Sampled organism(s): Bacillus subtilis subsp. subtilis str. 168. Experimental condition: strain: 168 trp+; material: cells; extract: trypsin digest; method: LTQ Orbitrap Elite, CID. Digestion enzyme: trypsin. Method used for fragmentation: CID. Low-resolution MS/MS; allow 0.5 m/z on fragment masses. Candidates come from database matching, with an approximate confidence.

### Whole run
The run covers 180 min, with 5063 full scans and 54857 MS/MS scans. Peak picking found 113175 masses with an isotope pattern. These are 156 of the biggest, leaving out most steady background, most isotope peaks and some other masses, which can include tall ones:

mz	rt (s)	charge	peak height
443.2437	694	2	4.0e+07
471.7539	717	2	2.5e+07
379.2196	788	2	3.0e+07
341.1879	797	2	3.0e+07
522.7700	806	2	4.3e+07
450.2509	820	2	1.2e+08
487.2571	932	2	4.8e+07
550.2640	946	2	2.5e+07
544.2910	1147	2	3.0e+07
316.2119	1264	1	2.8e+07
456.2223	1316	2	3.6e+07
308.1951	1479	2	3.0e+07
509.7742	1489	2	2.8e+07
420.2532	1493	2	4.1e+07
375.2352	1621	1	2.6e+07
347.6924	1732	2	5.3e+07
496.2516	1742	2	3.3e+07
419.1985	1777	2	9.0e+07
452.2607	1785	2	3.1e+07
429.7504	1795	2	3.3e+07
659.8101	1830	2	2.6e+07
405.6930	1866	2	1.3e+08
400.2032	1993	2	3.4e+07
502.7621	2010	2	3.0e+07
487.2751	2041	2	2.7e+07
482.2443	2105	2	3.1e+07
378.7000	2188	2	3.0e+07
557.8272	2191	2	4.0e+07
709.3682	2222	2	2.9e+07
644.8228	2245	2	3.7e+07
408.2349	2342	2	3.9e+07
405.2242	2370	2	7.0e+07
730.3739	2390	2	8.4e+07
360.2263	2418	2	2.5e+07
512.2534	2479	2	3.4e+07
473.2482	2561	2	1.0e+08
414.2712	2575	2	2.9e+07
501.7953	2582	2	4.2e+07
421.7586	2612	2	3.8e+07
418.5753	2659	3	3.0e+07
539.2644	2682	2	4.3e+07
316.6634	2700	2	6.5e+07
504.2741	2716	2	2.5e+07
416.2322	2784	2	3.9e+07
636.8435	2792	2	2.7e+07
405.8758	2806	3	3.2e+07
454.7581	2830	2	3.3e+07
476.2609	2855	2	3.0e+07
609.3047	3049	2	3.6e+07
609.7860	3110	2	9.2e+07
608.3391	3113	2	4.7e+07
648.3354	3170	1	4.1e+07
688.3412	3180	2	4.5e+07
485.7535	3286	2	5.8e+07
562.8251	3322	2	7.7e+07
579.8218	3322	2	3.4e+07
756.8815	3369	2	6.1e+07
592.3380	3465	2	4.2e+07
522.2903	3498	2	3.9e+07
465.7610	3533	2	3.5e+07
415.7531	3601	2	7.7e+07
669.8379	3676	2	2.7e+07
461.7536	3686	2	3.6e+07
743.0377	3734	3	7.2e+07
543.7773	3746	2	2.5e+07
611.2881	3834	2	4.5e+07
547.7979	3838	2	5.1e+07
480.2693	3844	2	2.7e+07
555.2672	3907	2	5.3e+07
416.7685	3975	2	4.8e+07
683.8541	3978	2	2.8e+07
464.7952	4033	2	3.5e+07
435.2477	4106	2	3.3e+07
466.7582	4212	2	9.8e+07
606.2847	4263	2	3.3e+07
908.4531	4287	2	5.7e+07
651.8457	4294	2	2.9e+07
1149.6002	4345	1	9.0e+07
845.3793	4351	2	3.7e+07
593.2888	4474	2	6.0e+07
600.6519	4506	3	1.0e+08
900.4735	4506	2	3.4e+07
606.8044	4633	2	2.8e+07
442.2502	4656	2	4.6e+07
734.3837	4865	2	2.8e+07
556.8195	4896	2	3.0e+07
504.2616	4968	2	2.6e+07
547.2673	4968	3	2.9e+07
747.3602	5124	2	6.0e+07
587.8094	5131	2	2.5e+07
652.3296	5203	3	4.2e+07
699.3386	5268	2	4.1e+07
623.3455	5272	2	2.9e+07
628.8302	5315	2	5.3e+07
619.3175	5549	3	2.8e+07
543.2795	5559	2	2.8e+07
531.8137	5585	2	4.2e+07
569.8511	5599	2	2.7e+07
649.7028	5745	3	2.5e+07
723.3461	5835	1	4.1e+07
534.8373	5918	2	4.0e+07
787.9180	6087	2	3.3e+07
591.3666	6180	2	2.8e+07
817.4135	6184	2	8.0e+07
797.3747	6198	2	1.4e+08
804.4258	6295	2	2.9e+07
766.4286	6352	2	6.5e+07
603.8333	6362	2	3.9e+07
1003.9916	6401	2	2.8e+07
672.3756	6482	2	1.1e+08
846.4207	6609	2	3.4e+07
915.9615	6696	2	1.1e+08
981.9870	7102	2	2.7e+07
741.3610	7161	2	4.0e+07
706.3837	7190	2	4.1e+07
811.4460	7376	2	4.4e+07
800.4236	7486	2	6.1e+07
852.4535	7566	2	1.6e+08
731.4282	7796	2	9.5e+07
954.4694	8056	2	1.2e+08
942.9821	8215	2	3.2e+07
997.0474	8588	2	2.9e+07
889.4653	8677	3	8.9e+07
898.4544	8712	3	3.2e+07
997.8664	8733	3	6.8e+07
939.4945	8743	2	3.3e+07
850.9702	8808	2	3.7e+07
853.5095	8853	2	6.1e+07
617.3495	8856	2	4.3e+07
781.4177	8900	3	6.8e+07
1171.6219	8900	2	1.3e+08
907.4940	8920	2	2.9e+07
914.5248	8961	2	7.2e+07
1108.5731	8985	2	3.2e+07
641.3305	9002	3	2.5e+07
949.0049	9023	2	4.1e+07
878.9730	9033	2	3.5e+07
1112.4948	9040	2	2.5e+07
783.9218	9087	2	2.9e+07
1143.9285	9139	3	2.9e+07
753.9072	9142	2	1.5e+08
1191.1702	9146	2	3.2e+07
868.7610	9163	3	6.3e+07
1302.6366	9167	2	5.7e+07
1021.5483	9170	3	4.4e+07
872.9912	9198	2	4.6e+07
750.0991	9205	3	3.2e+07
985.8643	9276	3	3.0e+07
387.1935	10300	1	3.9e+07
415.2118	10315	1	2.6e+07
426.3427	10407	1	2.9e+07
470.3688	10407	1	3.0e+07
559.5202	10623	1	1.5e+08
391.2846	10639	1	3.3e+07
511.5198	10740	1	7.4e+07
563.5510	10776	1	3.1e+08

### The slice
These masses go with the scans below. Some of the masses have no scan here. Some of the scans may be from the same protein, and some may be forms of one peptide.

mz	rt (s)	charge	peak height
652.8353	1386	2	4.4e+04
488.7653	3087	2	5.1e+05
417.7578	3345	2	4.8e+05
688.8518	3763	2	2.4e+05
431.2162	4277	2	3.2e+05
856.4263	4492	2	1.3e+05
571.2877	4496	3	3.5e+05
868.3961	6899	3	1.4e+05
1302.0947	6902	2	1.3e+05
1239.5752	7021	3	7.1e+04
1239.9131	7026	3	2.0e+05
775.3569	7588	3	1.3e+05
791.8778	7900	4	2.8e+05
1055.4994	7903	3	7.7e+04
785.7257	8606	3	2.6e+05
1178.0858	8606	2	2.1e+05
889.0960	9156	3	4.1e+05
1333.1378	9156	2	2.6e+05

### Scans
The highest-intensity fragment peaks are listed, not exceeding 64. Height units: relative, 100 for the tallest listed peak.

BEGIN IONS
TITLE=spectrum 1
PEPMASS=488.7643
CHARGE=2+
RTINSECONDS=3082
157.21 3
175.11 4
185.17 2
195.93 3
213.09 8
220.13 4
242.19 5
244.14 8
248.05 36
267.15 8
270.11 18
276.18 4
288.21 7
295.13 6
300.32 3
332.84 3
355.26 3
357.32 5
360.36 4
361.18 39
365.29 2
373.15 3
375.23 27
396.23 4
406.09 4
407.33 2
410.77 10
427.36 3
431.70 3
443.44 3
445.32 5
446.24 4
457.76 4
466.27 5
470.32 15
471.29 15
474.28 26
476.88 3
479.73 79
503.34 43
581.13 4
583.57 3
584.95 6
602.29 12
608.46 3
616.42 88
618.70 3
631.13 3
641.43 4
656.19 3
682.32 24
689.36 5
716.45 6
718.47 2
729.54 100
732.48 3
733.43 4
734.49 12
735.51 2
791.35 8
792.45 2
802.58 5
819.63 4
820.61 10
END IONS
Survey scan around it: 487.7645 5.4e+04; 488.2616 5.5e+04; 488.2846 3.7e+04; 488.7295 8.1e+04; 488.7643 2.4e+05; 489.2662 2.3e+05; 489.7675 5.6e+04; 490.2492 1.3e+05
Best hit: SC[+57.0215]IIQSLR 99%
Interpreted peaks: y1-H2O (157.21) | y1 (175.11) | a2 (220.13) | b2 (248.05) | y2 (288.21) | b3 (361.18) | y3 (375.23) | b4 (474.28) | prec-H2O²⁺ (479.73) | y4 (503.34) | b5 (602.29) | y5 (616.42) | b6 (689.36) | y6 (729.54) | b7 (802.58)

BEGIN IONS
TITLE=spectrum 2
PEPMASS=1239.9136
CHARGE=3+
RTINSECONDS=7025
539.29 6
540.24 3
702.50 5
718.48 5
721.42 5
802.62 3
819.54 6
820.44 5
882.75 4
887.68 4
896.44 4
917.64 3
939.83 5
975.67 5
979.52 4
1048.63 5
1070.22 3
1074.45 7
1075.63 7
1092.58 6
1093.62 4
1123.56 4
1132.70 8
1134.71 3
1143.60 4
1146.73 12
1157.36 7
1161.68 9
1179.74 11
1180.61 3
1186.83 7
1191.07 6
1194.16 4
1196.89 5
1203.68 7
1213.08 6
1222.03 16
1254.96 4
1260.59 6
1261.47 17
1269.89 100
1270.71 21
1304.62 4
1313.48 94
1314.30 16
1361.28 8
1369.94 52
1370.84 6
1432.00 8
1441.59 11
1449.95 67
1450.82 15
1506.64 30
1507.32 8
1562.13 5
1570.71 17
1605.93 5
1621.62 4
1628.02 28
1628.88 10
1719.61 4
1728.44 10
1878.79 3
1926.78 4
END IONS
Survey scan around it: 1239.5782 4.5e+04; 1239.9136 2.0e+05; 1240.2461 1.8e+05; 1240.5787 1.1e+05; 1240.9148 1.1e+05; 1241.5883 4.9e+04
Best hit: YVSLDQLC[+57.0215]LSPQC[+57.0215]GFASTEEGN[+0.9840]KLTEEQQWAK 80%
Interpreted peaks: b7 (819.54) | y15²⁺ (896.44) | y16²⁺ (939.83) | y17²⁺ (975.67) | b8 (979.52) | b19-H2O²⁺ (1070.22) | b9-H2O (1074.45) | b9 (1092.58) | b9 iso1 (1093.62) | y9 (1132.70) | b20-H2O²⁺ (1134.71) | b20²⁺ (1143.60) | y30-H2O³⁺ (1146.73) | b10-H2O (1161.68) | b10 or y31-H2O³⁺ (1179.74) | y21²⁺ (1222.03) | y10 (1260.59) | y22-H2O²⁺ or y22-NH3²⁺ (1261.47) | y22²⁺ (1269.89) | y23-H2O²⁺ (1304.62) | y23²⁺ (1313.48) | y24-H2O²⁺ (1361.28) | y24²⁺ (1369.94) | y25-NH3²⁺ or y25-H2O²⁺ (1441.59) | y25²⁺ (1449.95) | y26²⁺ (1506.64) | y27²⁺ (1570.71) | b14 (1621.62) | y28²⁺ (1628.02) | y30²⁺ (1728.44) | y16 (1878.79) | b17 (1926.78)

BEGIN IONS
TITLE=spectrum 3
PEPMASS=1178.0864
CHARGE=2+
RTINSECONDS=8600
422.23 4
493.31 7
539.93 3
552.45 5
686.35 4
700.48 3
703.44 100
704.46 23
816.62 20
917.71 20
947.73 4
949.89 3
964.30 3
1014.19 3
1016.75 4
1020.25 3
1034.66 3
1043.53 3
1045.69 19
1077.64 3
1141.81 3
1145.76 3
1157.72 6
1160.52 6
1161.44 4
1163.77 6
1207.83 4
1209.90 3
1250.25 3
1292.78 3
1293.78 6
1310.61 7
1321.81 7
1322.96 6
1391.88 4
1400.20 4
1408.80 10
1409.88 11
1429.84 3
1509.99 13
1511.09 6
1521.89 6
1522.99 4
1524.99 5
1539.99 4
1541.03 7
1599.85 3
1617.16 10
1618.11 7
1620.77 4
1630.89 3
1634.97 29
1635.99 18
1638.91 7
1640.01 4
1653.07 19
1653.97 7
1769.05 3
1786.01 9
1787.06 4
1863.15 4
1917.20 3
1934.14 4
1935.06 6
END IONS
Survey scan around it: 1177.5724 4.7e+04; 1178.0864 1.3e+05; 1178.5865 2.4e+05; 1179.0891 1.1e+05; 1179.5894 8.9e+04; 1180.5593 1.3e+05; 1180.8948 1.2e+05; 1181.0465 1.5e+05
Best hit: SIQQIFETSFEQTLPIASC[+57.0215]R 99%
Interpreted peaks: y3 (422.23) | y4 (493.31) | b5-H2O (552.45) | b6-NH3 (700.48) | y6 (703.44) | y6 iso1 (704.46) | y7 (816.62) | y8 (917.71) | b8 (947.73) | y17²⁺ (1014.19) | b9-H2O (1016.75) | b9 (1034.66) | y9 (1045.69) | y10-NH3 (1157.72) | b10-H2O (1163.77) | b11-H2O (1292.78) | b11-NH3 (1293.78) | y11 (1321.81) | y11 iso1 (1322.96) | y12-NH3 (1391.88) | y12 (1408.80) | y13 (1509.99) | y13 iso1 (1511.09) | b13-H2O (1521.89) | b13 (1539.99) | b14-H2O (1634.97) | b14-H2O iso1 (1635.99) | y14 (1638.91) | y14 iso1 (1640.01) | b14 (1653.07) | b14 iso1 (1653.97) | y15-NH3 (1769.05) | y15 (1786.01) | y15 iso1 (1787.06) | b16 (1863.15) | b17-NH3 (1917.20) | b17 (1934.14) | b17 iso1 (1935.06)

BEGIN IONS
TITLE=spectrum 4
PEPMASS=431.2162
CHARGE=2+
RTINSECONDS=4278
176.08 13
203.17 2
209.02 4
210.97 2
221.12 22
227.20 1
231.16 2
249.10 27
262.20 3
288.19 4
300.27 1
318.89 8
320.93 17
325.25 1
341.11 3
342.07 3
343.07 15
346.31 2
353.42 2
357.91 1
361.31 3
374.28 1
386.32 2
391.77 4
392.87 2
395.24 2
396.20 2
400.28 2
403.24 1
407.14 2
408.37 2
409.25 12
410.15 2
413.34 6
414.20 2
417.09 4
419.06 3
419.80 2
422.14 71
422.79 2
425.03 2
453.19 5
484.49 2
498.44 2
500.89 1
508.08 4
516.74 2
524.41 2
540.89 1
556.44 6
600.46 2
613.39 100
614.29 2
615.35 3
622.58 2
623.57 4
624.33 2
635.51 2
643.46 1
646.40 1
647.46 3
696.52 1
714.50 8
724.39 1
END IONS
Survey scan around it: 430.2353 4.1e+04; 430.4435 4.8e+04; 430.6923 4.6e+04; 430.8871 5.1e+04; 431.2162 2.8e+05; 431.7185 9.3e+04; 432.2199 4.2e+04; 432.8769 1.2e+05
Best hit: FTGFFSR 99%
Interpreted peaks: a2 (221.12) | b2 (249.10) | y2 (262.20) | b3-H2O (288.19) | y3 (409.25) | y3 iso1 (410.15) | prec-H2O²⁺ (422.14) | b4 (453.19) | y4 (556.44) | y5 (613.39) | y5 iso1 (614.29) | y6 (714.50)

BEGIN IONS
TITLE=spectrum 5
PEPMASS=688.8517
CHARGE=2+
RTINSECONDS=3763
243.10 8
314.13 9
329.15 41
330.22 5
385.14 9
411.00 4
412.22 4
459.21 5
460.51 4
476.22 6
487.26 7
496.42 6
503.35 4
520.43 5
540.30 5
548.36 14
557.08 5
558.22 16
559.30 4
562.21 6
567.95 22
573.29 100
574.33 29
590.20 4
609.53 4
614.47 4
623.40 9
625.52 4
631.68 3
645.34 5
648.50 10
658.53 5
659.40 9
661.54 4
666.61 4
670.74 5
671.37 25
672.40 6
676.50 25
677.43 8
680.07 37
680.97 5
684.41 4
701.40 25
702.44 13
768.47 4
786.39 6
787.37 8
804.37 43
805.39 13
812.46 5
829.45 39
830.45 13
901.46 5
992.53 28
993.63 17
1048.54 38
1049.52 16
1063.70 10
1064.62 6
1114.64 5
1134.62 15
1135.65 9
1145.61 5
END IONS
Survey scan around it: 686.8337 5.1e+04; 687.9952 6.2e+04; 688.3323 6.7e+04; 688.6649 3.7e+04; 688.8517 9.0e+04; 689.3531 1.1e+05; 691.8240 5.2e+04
Best hit: LEAAYQQPFPGR 99%
Interpreted peaks: b2 (243.10) | b3 (314.13) | y3 (329.15) | b4 (385.14) | y4-NH3 (459.21) | y4 (476.22) | a5 (520.43) | b5 (548.36) | y10²⁺ (567.95) | y5 (573.29) | y5 iso1 (574.33) | y11-H2O²⁺ (623.40) | b6-NH3 (659.40) | b6 (676.50) | b6 iso1 (677.43) | prec-H2O²⁺ (680.07) | y6-NH3 (684.41) | y6 (701.40) | y6 iso1 (702.44) | b7-H2O (786.39) | b7-NH3 (787.37) | b7 (804.37) | b7 iso1 (805.39) | y7-NH3 (812.46) | y7 (829.45) | y7 iso1 (830.45) | b8 (901.46) | y8 (992.53) | y8 iso1 (993.63) | b9 (1048.54) | b9 iso1 (1049.52) | y9 (1063.70) | y9 iso1 (1064.62) | y10 (1134.62) | y10 iso1 (1135.65) | b10 (1145.61)

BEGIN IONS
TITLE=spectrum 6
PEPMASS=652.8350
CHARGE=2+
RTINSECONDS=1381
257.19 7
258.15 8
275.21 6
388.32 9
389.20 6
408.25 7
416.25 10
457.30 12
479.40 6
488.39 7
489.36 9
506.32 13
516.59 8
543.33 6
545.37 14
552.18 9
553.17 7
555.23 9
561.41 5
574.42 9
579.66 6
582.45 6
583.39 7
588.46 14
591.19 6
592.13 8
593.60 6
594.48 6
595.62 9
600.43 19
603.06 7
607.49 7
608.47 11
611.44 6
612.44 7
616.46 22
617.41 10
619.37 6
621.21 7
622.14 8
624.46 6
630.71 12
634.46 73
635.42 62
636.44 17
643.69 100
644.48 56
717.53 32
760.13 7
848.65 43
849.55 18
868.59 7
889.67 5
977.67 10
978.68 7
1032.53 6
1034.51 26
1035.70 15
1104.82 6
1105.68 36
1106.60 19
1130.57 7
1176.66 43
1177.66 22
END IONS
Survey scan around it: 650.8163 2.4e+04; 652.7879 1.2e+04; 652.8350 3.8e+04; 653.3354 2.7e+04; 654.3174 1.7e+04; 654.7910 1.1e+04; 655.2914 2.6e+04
Best hit: KAAGEMTAEQLR 99%
Interpreted peaks: y3 (416.25) | b5 (457.30) | y8²⁺ (489.36) | y4 (545.37) | b6 (588.46) | y5 (616.46) | y5 iso1 (617.41) | prec-H2O²⁺ (643.69) | y6 (717.53) | y7 (848.65) | y7 iso1 (849.55) | b9 (889.67) | y8 (977.67) | y8 iso1 (978.68) | y9 (1034.51) | y9 iso1 (1035.70) | y10 (1105.68) | y10 iso1 (1106.60) | b11 (1130.57) | y11 (1176.66) | y11 iso1 (1177.66)

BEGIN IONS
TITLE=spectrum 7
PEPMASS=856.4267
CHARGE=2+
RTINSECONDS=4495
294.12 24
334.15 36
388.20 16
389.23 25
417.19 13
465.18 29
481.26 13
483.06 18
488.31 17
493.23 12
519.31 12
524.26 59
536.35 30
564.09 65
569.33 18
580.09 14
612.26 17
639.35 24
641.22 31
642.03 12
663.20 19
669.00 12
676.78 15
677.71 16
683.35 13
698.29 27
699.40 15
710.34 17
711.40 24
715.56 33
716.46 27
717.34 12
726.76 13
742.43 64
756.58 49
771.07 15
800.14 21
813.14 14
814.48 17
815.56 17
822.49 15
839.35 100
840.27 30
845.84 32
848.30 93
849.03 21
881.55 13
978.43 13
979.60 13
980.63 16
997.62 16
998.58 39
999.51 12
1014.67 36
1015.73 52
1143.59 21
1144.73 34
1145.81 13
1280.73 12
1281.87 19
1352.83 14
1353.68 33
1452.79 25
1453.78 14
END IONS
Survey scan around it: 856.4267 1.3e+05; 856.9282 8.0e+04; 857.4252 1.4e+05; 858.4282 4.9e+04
Best hit: NDMAHESLVNQLVNK 99%
Interpreted peaks: b5 (569.33) | y11²⁺ (641.22) | b6 (698.29) | b6 iso1 (699.40) | y6 (715.56) | y7 (814.48) | prec-NH3²⁺ (848.30) | b9 or y9-NH3 (997.62) | y9 (1014.67) | y10 (1143.59) | y11 (1280.73) | b12 (1352.83)

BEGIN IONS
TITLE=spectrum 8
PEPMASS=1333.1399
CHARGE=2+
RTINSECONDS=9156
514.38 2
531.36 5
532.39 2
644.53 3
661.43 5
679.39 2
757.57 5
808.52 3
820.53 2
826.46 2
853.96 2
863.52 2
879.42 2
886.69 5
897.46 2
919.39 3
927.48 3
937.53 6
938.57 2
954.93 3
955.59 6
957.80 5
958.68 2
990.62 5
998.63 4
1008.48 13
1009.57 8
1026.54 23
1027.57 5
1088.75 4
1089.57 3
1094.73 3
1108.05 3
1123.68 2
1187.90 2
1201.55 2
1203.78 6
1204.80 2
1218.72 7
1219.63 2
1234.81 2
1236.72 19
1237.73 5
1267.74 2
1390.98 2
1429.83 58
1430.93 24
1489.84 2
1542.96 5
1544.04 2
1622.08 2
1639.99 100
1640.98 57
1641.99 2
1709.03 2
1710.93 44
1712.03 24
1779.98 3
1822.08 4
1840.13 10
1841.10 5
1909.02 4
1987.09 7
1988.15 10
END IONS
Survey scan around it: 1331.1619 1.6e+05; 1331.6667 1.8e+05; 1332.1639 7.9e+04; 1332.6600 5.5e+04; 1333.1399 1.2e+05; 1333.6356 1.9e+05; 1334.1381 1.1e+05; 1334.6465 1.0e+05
Best hit: TGEYVEFEAPLPEDMAELIENLR 99%
Interpreted peaks: y4-NH3 (514.38) | y4 (531.36) | y5 (644.53) | b6-H2O (661.43) | b6 (679.39) | y6 (757.57) | b7-H2O (808.52) | y14²⁺ (820.53) | b7 (826.46) | y7 (886.69) | a8 (927.48) | b8-H2O (937.53) | b8-H2O iso1 (938.57) | b8 (955.59) | y8 (957.80) | y8 iso1 (958.68) | a9 (998.63) | b9-H2O (1008.48) | b9-H2O iso1 (1009.57) | b9 (1026.54) | b9 iso1 (1027.57) | y9 (1088.75) | y9 iso1 (1089.57) | b10 (1123.68) | y10 (1203.78) | y10 iso1 (1204.80) | b11-H2O (1218.72) | b11-H2O iso1 (1219.63) | b11 (1236.72) | b11 iso1 (1237.73) | y12 (1429.83) | y12 iso1 (1430.93) | y13 (1542.96) | y13 iso1 (1544.04) | y14-H2O (1622.08) | y14 (1639.99) | y14 iso1 (1640.98) | y15 (1710.93) | y15 iso1 (1712.03) | b16 (1779.98) | y16-H2O (1822.08) | y16 (1840.13) | y16 iso1 (1841.10) | b17 (1909.02) | y17 (1987.09) | y17 iso1 (1988.15)

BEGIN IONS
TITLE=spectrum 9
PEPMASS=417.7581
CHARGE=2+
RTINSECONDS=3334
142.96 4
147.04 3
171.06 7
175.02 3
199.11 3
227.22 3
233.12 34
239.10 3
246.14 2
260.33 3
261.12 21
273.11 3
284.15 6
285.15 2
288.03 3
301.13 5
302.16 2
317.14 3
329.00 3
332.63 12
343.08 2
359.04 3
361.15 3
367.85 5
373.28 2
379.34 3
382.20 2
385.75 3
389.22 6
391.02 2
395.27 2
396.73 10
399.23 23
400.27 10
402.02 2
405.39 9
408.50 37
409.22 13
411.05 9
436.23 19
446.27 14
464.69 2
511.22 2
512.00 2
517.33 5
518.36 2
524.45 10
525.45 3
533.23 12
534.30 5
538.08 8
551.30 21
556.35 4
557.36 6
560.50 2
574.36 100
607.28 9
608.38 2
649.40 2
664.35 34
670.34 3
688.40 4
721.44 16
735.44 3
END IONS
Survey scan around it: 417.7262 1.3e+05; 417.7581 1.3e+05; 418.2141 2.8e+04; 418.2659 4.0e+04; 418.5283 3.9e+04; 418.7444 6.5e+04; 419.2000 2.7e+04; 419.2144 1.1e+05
Best hit: LFQSIVK 85%; IFGKELK 5%
More than one peptide fits the precursor and some of the fragments.
Interpreted peaks (first sequence): y1 (147.04) | a2 (233.12) | y2 (246.14) | b2 (261.12) | b3 (389.22) | prec-H2O²⁺ (408.50) | y4 (446.27) | y5-H2O (556.35) | y5-NH3 (557.36) | y5 (574.36) | b6-H2O (670.34) | b6 (688.40) | y6 (721.44)

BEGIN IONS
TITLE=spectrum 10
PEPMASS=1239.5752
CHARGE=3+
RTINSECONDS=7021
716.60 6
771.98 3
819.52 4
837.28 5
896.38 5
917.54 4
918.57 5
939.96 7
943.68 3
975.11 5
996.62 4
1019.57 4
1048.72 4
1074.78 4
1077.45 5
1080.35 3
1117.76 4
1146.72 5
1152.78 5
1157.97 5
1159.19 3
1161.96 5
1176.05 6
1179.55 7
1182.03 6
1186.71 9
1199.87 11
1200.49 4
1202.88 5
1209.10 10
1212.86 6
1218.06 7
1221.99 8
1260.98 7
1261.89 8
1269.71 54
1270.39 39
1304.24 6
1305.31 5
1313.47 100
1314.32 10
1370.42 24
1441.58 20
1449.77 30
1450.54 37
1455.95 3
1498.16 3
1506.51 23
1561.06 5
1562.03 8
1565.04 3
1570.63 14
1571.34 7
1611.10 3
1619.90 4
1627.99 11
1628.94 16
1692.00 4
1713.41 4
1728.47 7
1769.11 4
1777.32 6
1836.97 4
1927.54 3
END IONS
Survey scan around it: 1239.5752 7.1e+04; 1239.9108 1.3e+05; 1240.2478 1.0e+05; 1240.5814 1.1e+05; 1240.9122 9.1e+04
Best hit: YVSLDQLC[+57.0215]LSPQC[+57.0215]GFASTEEGNKLTEEQQWAK 99%
Interpreted peaks: b7 (819.52) | y7 (918.57) | y17²⁺ (975.11) | y8 (1019.57) | y18²⁺ (1048.72) | b10 (1179.55) | y22²⁺ (1269.71) | y23²⁺ (1313.47) | y25²⁺ (1449.77) | y26²⁺ (1506.51) | y27²⁺ (1570.63) | y28²⁺ (1627.99)

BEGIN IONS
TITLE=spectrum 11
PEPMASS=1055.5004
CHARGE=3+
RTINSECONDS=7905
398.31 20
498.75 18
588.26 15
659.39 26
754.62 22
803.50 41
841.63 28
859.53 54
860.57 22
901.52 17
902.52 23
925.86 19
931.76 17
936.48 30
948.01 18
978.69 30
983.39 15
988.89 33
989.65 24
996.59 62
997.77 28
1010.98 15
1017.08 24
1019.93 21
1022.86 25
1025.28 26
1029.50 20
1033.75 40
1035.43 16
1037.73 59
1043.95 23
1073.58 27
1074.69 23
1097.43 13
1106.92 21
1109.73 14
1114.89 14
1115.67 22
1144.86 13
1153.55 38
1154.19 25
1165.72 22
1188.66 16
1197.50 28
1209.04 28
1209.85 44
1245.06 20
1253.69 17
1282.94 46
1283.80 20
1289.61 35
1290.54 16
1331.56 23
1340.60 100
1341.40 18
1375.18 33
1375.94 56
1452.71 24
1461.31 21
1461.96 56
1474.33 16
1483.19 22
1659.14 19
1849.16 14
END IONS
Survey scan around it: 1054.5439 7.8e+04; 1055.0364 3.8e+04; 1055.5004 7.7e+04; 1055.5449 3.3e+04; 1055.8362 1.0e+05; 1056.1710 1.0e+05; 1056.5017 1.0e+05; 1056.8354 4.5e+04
Best hit: VTGDIDFSTHPMLEDYSFLHSIAGDATPK 99%
Interpreted peaks: y4-H2O (398.31) | y10²⁺ (498.75) | y6 (588.26) | y7 (659.39) | y9 (859.53) | y9 iso1 (860.57) | b16-H2O²⁺ (902.52) | y25³⁺ (931.76) | b9 (936.48) | y27³⁺ (988.89) | y10 (996.59) | y10 iso1 (997.77) | y28³⁺ (1022.86) | y19-H2O²⁺ (1037.73) | b10 (1073.58) | b10 iso1 (1074.69) | y11 (1109.73) | b20²⁺ (1153.55) | y21²⁺ (1165.72) | b21²⁺ (1197.50) | y22²⁺ (1209.04) | b22²⁺ (1253.69) | y23²⁺ (1282.94) | y24²⁺ (1340.60) | b25²⁺ (1375.18) | b27²⁺ (1461.31)

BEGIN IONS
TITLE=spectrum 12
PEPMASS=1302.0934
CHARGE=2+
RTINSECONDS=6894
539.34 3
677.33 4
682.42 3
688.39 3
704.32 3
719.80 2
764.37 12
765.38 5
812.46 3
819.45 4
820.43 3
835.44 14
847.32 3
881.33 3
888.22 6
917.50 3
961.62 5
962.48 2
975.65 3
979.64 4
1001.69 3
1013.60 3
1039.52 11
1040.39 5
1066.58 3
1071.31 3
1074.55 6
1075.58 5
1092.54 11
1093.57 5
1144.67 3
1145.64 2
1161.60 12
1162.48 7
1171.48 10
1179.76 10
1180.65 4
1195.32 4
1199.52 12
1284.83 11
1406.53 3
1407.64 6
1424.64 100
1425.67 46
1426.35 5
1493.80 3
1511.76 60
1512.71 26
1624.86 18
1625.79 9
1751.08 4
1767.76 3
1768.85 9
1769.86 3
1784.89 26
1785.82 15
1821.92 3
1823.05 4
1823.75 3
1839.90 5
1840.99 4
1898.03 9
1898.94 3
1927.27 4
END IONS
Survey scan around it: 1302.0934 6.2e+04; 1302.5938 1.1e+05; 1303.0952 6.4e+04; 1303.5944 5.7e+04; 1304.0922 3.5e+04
Against scan 10, the neutral mass is about 1113.53 Da lighter. Recurring here: that scan's b7 and b10. Shifted by that mass, divided by the ion's charge: that scan's y27²⁺ to 1013.60 (y18²⁺ here).
Best hit: YVSLDQLC[+57.0215]LSPQC[+57.0215]GFASTEEGNK 99%
Interpreted peaks: y6 (677.33) | b6-H2O (688.39) | y7 (764.37) | y7 iso1 (765.38) | b7 (819.45) | y8 (835.44) | b8-H2O (961.62) | b8 (979.64) | y18²⁺ (1013.60) | y10 (1039.52) | y10 iso1 (1040.39) | b9-H2O (1074.55) | b9 (1092.54) | b9 iso1 (1093.57) | b10-H2O (1161.60) | b10-H2O iso1 (1162.48) | y21²⁺ (1171.48) | b10 (1179.76) | b10 iso1 (1180.65) | y11 (1199.52) | y13-NH3 (1407.64) | y13 (1424.64) | y13 iso1 (1425.67) | y14-H2O (1493.80) | y14 (1511.76) | y14 iso1 (1512.71) | y15 (1624.86) | y15 iso1 (1625.79) | y16-NH3 (1767.76) | b15 (1768.85) | b15 iso1 (1769.86) | y16 (1784.89) | y16 iso1 (1785.82) | b16-H2O (1821.92) | b16 (1839.90) | b16 iso1 (1840.99) | y17 (1898.03)

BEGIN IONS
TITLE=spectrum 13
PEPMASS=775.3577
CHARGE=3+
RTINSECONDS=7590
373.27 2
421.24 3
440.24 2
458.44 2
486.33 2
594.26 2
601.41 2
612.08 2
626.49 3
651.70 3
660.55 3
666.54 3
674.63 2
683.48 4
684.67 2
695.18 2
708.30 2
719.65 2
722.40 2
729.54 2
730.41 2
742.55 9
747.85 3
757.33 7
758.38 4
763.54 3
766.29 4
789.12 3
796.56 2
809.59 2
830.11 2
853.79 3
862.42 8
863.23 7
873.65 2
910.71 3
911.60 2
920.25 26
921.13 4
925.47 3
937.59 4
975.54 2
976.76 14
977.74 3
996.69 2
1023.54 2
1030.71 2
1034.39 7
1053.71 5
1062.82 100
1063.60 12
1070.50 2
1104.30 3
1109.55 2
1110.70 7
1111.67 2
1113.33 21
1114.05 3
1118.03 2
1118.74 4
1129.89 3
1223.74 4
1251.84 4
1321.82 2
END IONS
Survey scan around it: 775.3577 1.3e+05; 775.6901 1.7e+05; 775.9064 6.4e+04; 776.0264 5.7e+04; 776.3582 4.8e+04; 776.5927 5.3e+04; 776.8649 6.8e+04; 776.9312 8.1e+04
Compared with scan 11, this peptide measures about 840.43 Da lighter. Shifted by that mass, divided by the ion's charge: that scan's y22²⁺ to 789.12 (y13²⁺ here), y23²⁺ to 862.42 (y14²⁺ here), y24²⁺ to 920.25 (y15²⁺ here), y28³⁺ to 742.55 (y19³⁺ here).
Best hit: VTGDIDFSTHPMLEDYSFLH 99%
Interpreted peaks: b4 (373.27) | b6 (601.41) | y10²⁺ (626.49) | y19³⁺ (742.55) | y13²⁺ (789.12) | b15²⁺ (830.11) | y14²⁺ (862.42) | y15²⁺ (920.25) | y16²⁺ (976.76) | y18²⁺ (1062.82) | y19²⁺ (1113.33)

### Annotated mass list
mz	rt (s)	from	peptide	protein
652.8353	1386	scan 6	KAAGEMTAEQLR	yxjG (or a close relative)
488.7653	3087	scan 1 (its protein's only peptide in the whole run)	SC[+57.0215]IIQSLR	gmuA (rests on one peptide)
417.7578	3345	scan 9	LFQSIVK	-
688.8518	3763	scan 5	LEAAYQQPFPGR	dsdA
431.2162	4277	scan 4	FTGFFSR	dsdA
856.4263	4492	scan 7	NDMAHESLVNQLVNK	ylyB
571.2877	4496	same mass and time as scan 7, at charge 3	NDMAHESLVNQLVNK	ylyB
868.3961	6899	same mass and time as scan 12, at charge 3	YVSLDQLC[+57.0215]LSPQC[+57.0215]GFASTEEGNK	yxjG
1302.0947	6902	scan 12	YVSLDQLC[+57.0215]LSPQC[+57.0215]GFASTEEGNK	yxjG
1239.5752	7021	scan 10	YVSLDQLC[+57.0215]LSPQC[+57.0215]GFASTEEGNKLTEEQQWAK	yxjG
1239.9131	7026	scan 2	YVSLDQLC[+57.0215]LSPQC[+57.0215]GFASTEEGN[+0.9840]KLTEEQQWAK (uncertain)	yxjG, if the peptide is right
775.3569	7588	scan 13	VTGDIDFSTHPMLEDYSFLH	yxjG
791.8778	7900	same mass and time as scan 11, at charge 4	VTGDIDFSTHPMLEDYSFLHSIAGDATPK	yxjG
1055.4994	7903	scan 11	VTGDIDFSTHPMLEDYSFLHSIAGDATPK	yxjG
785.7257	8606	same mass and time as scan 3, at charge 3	SIQQIFETSFEQTLPIASC[+57.0215]R	yugE
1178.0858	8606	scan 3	SIQQIFETSFEQTLPIASC[+57.0215]R	yugE
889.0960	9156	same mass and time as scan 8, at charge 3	TGEYVEFEAPLPEDMAELIENLR	ylyB
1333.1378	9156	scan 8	TGEYVEFEAPLPEDMAELIENLR	ylyB

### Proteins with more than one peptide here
- Scans 4 and 5: 2 peptides of Probable D-serine dehydratase (dsdA, P54555). These scans cover residues 90-101 and 153-159 of its 448 residues.
- Scans 6, 10, 11, 12 and 13: 5 peptides of Uncharacterized protein YxjG (yxjG, P42318). These scans cover residues 41-52, 118-146 and 334-365 of its 378 residues. 1 of the peptides could also come from a close relative. Scan 2 may belong here too.
- Scans 7 and 8: 2 peptides of Uncharacterized RNA pseudouridine synthase YlyB (ylyB, Q45480). These scans cover residues 150-164 and 278-300 of its 303 residues.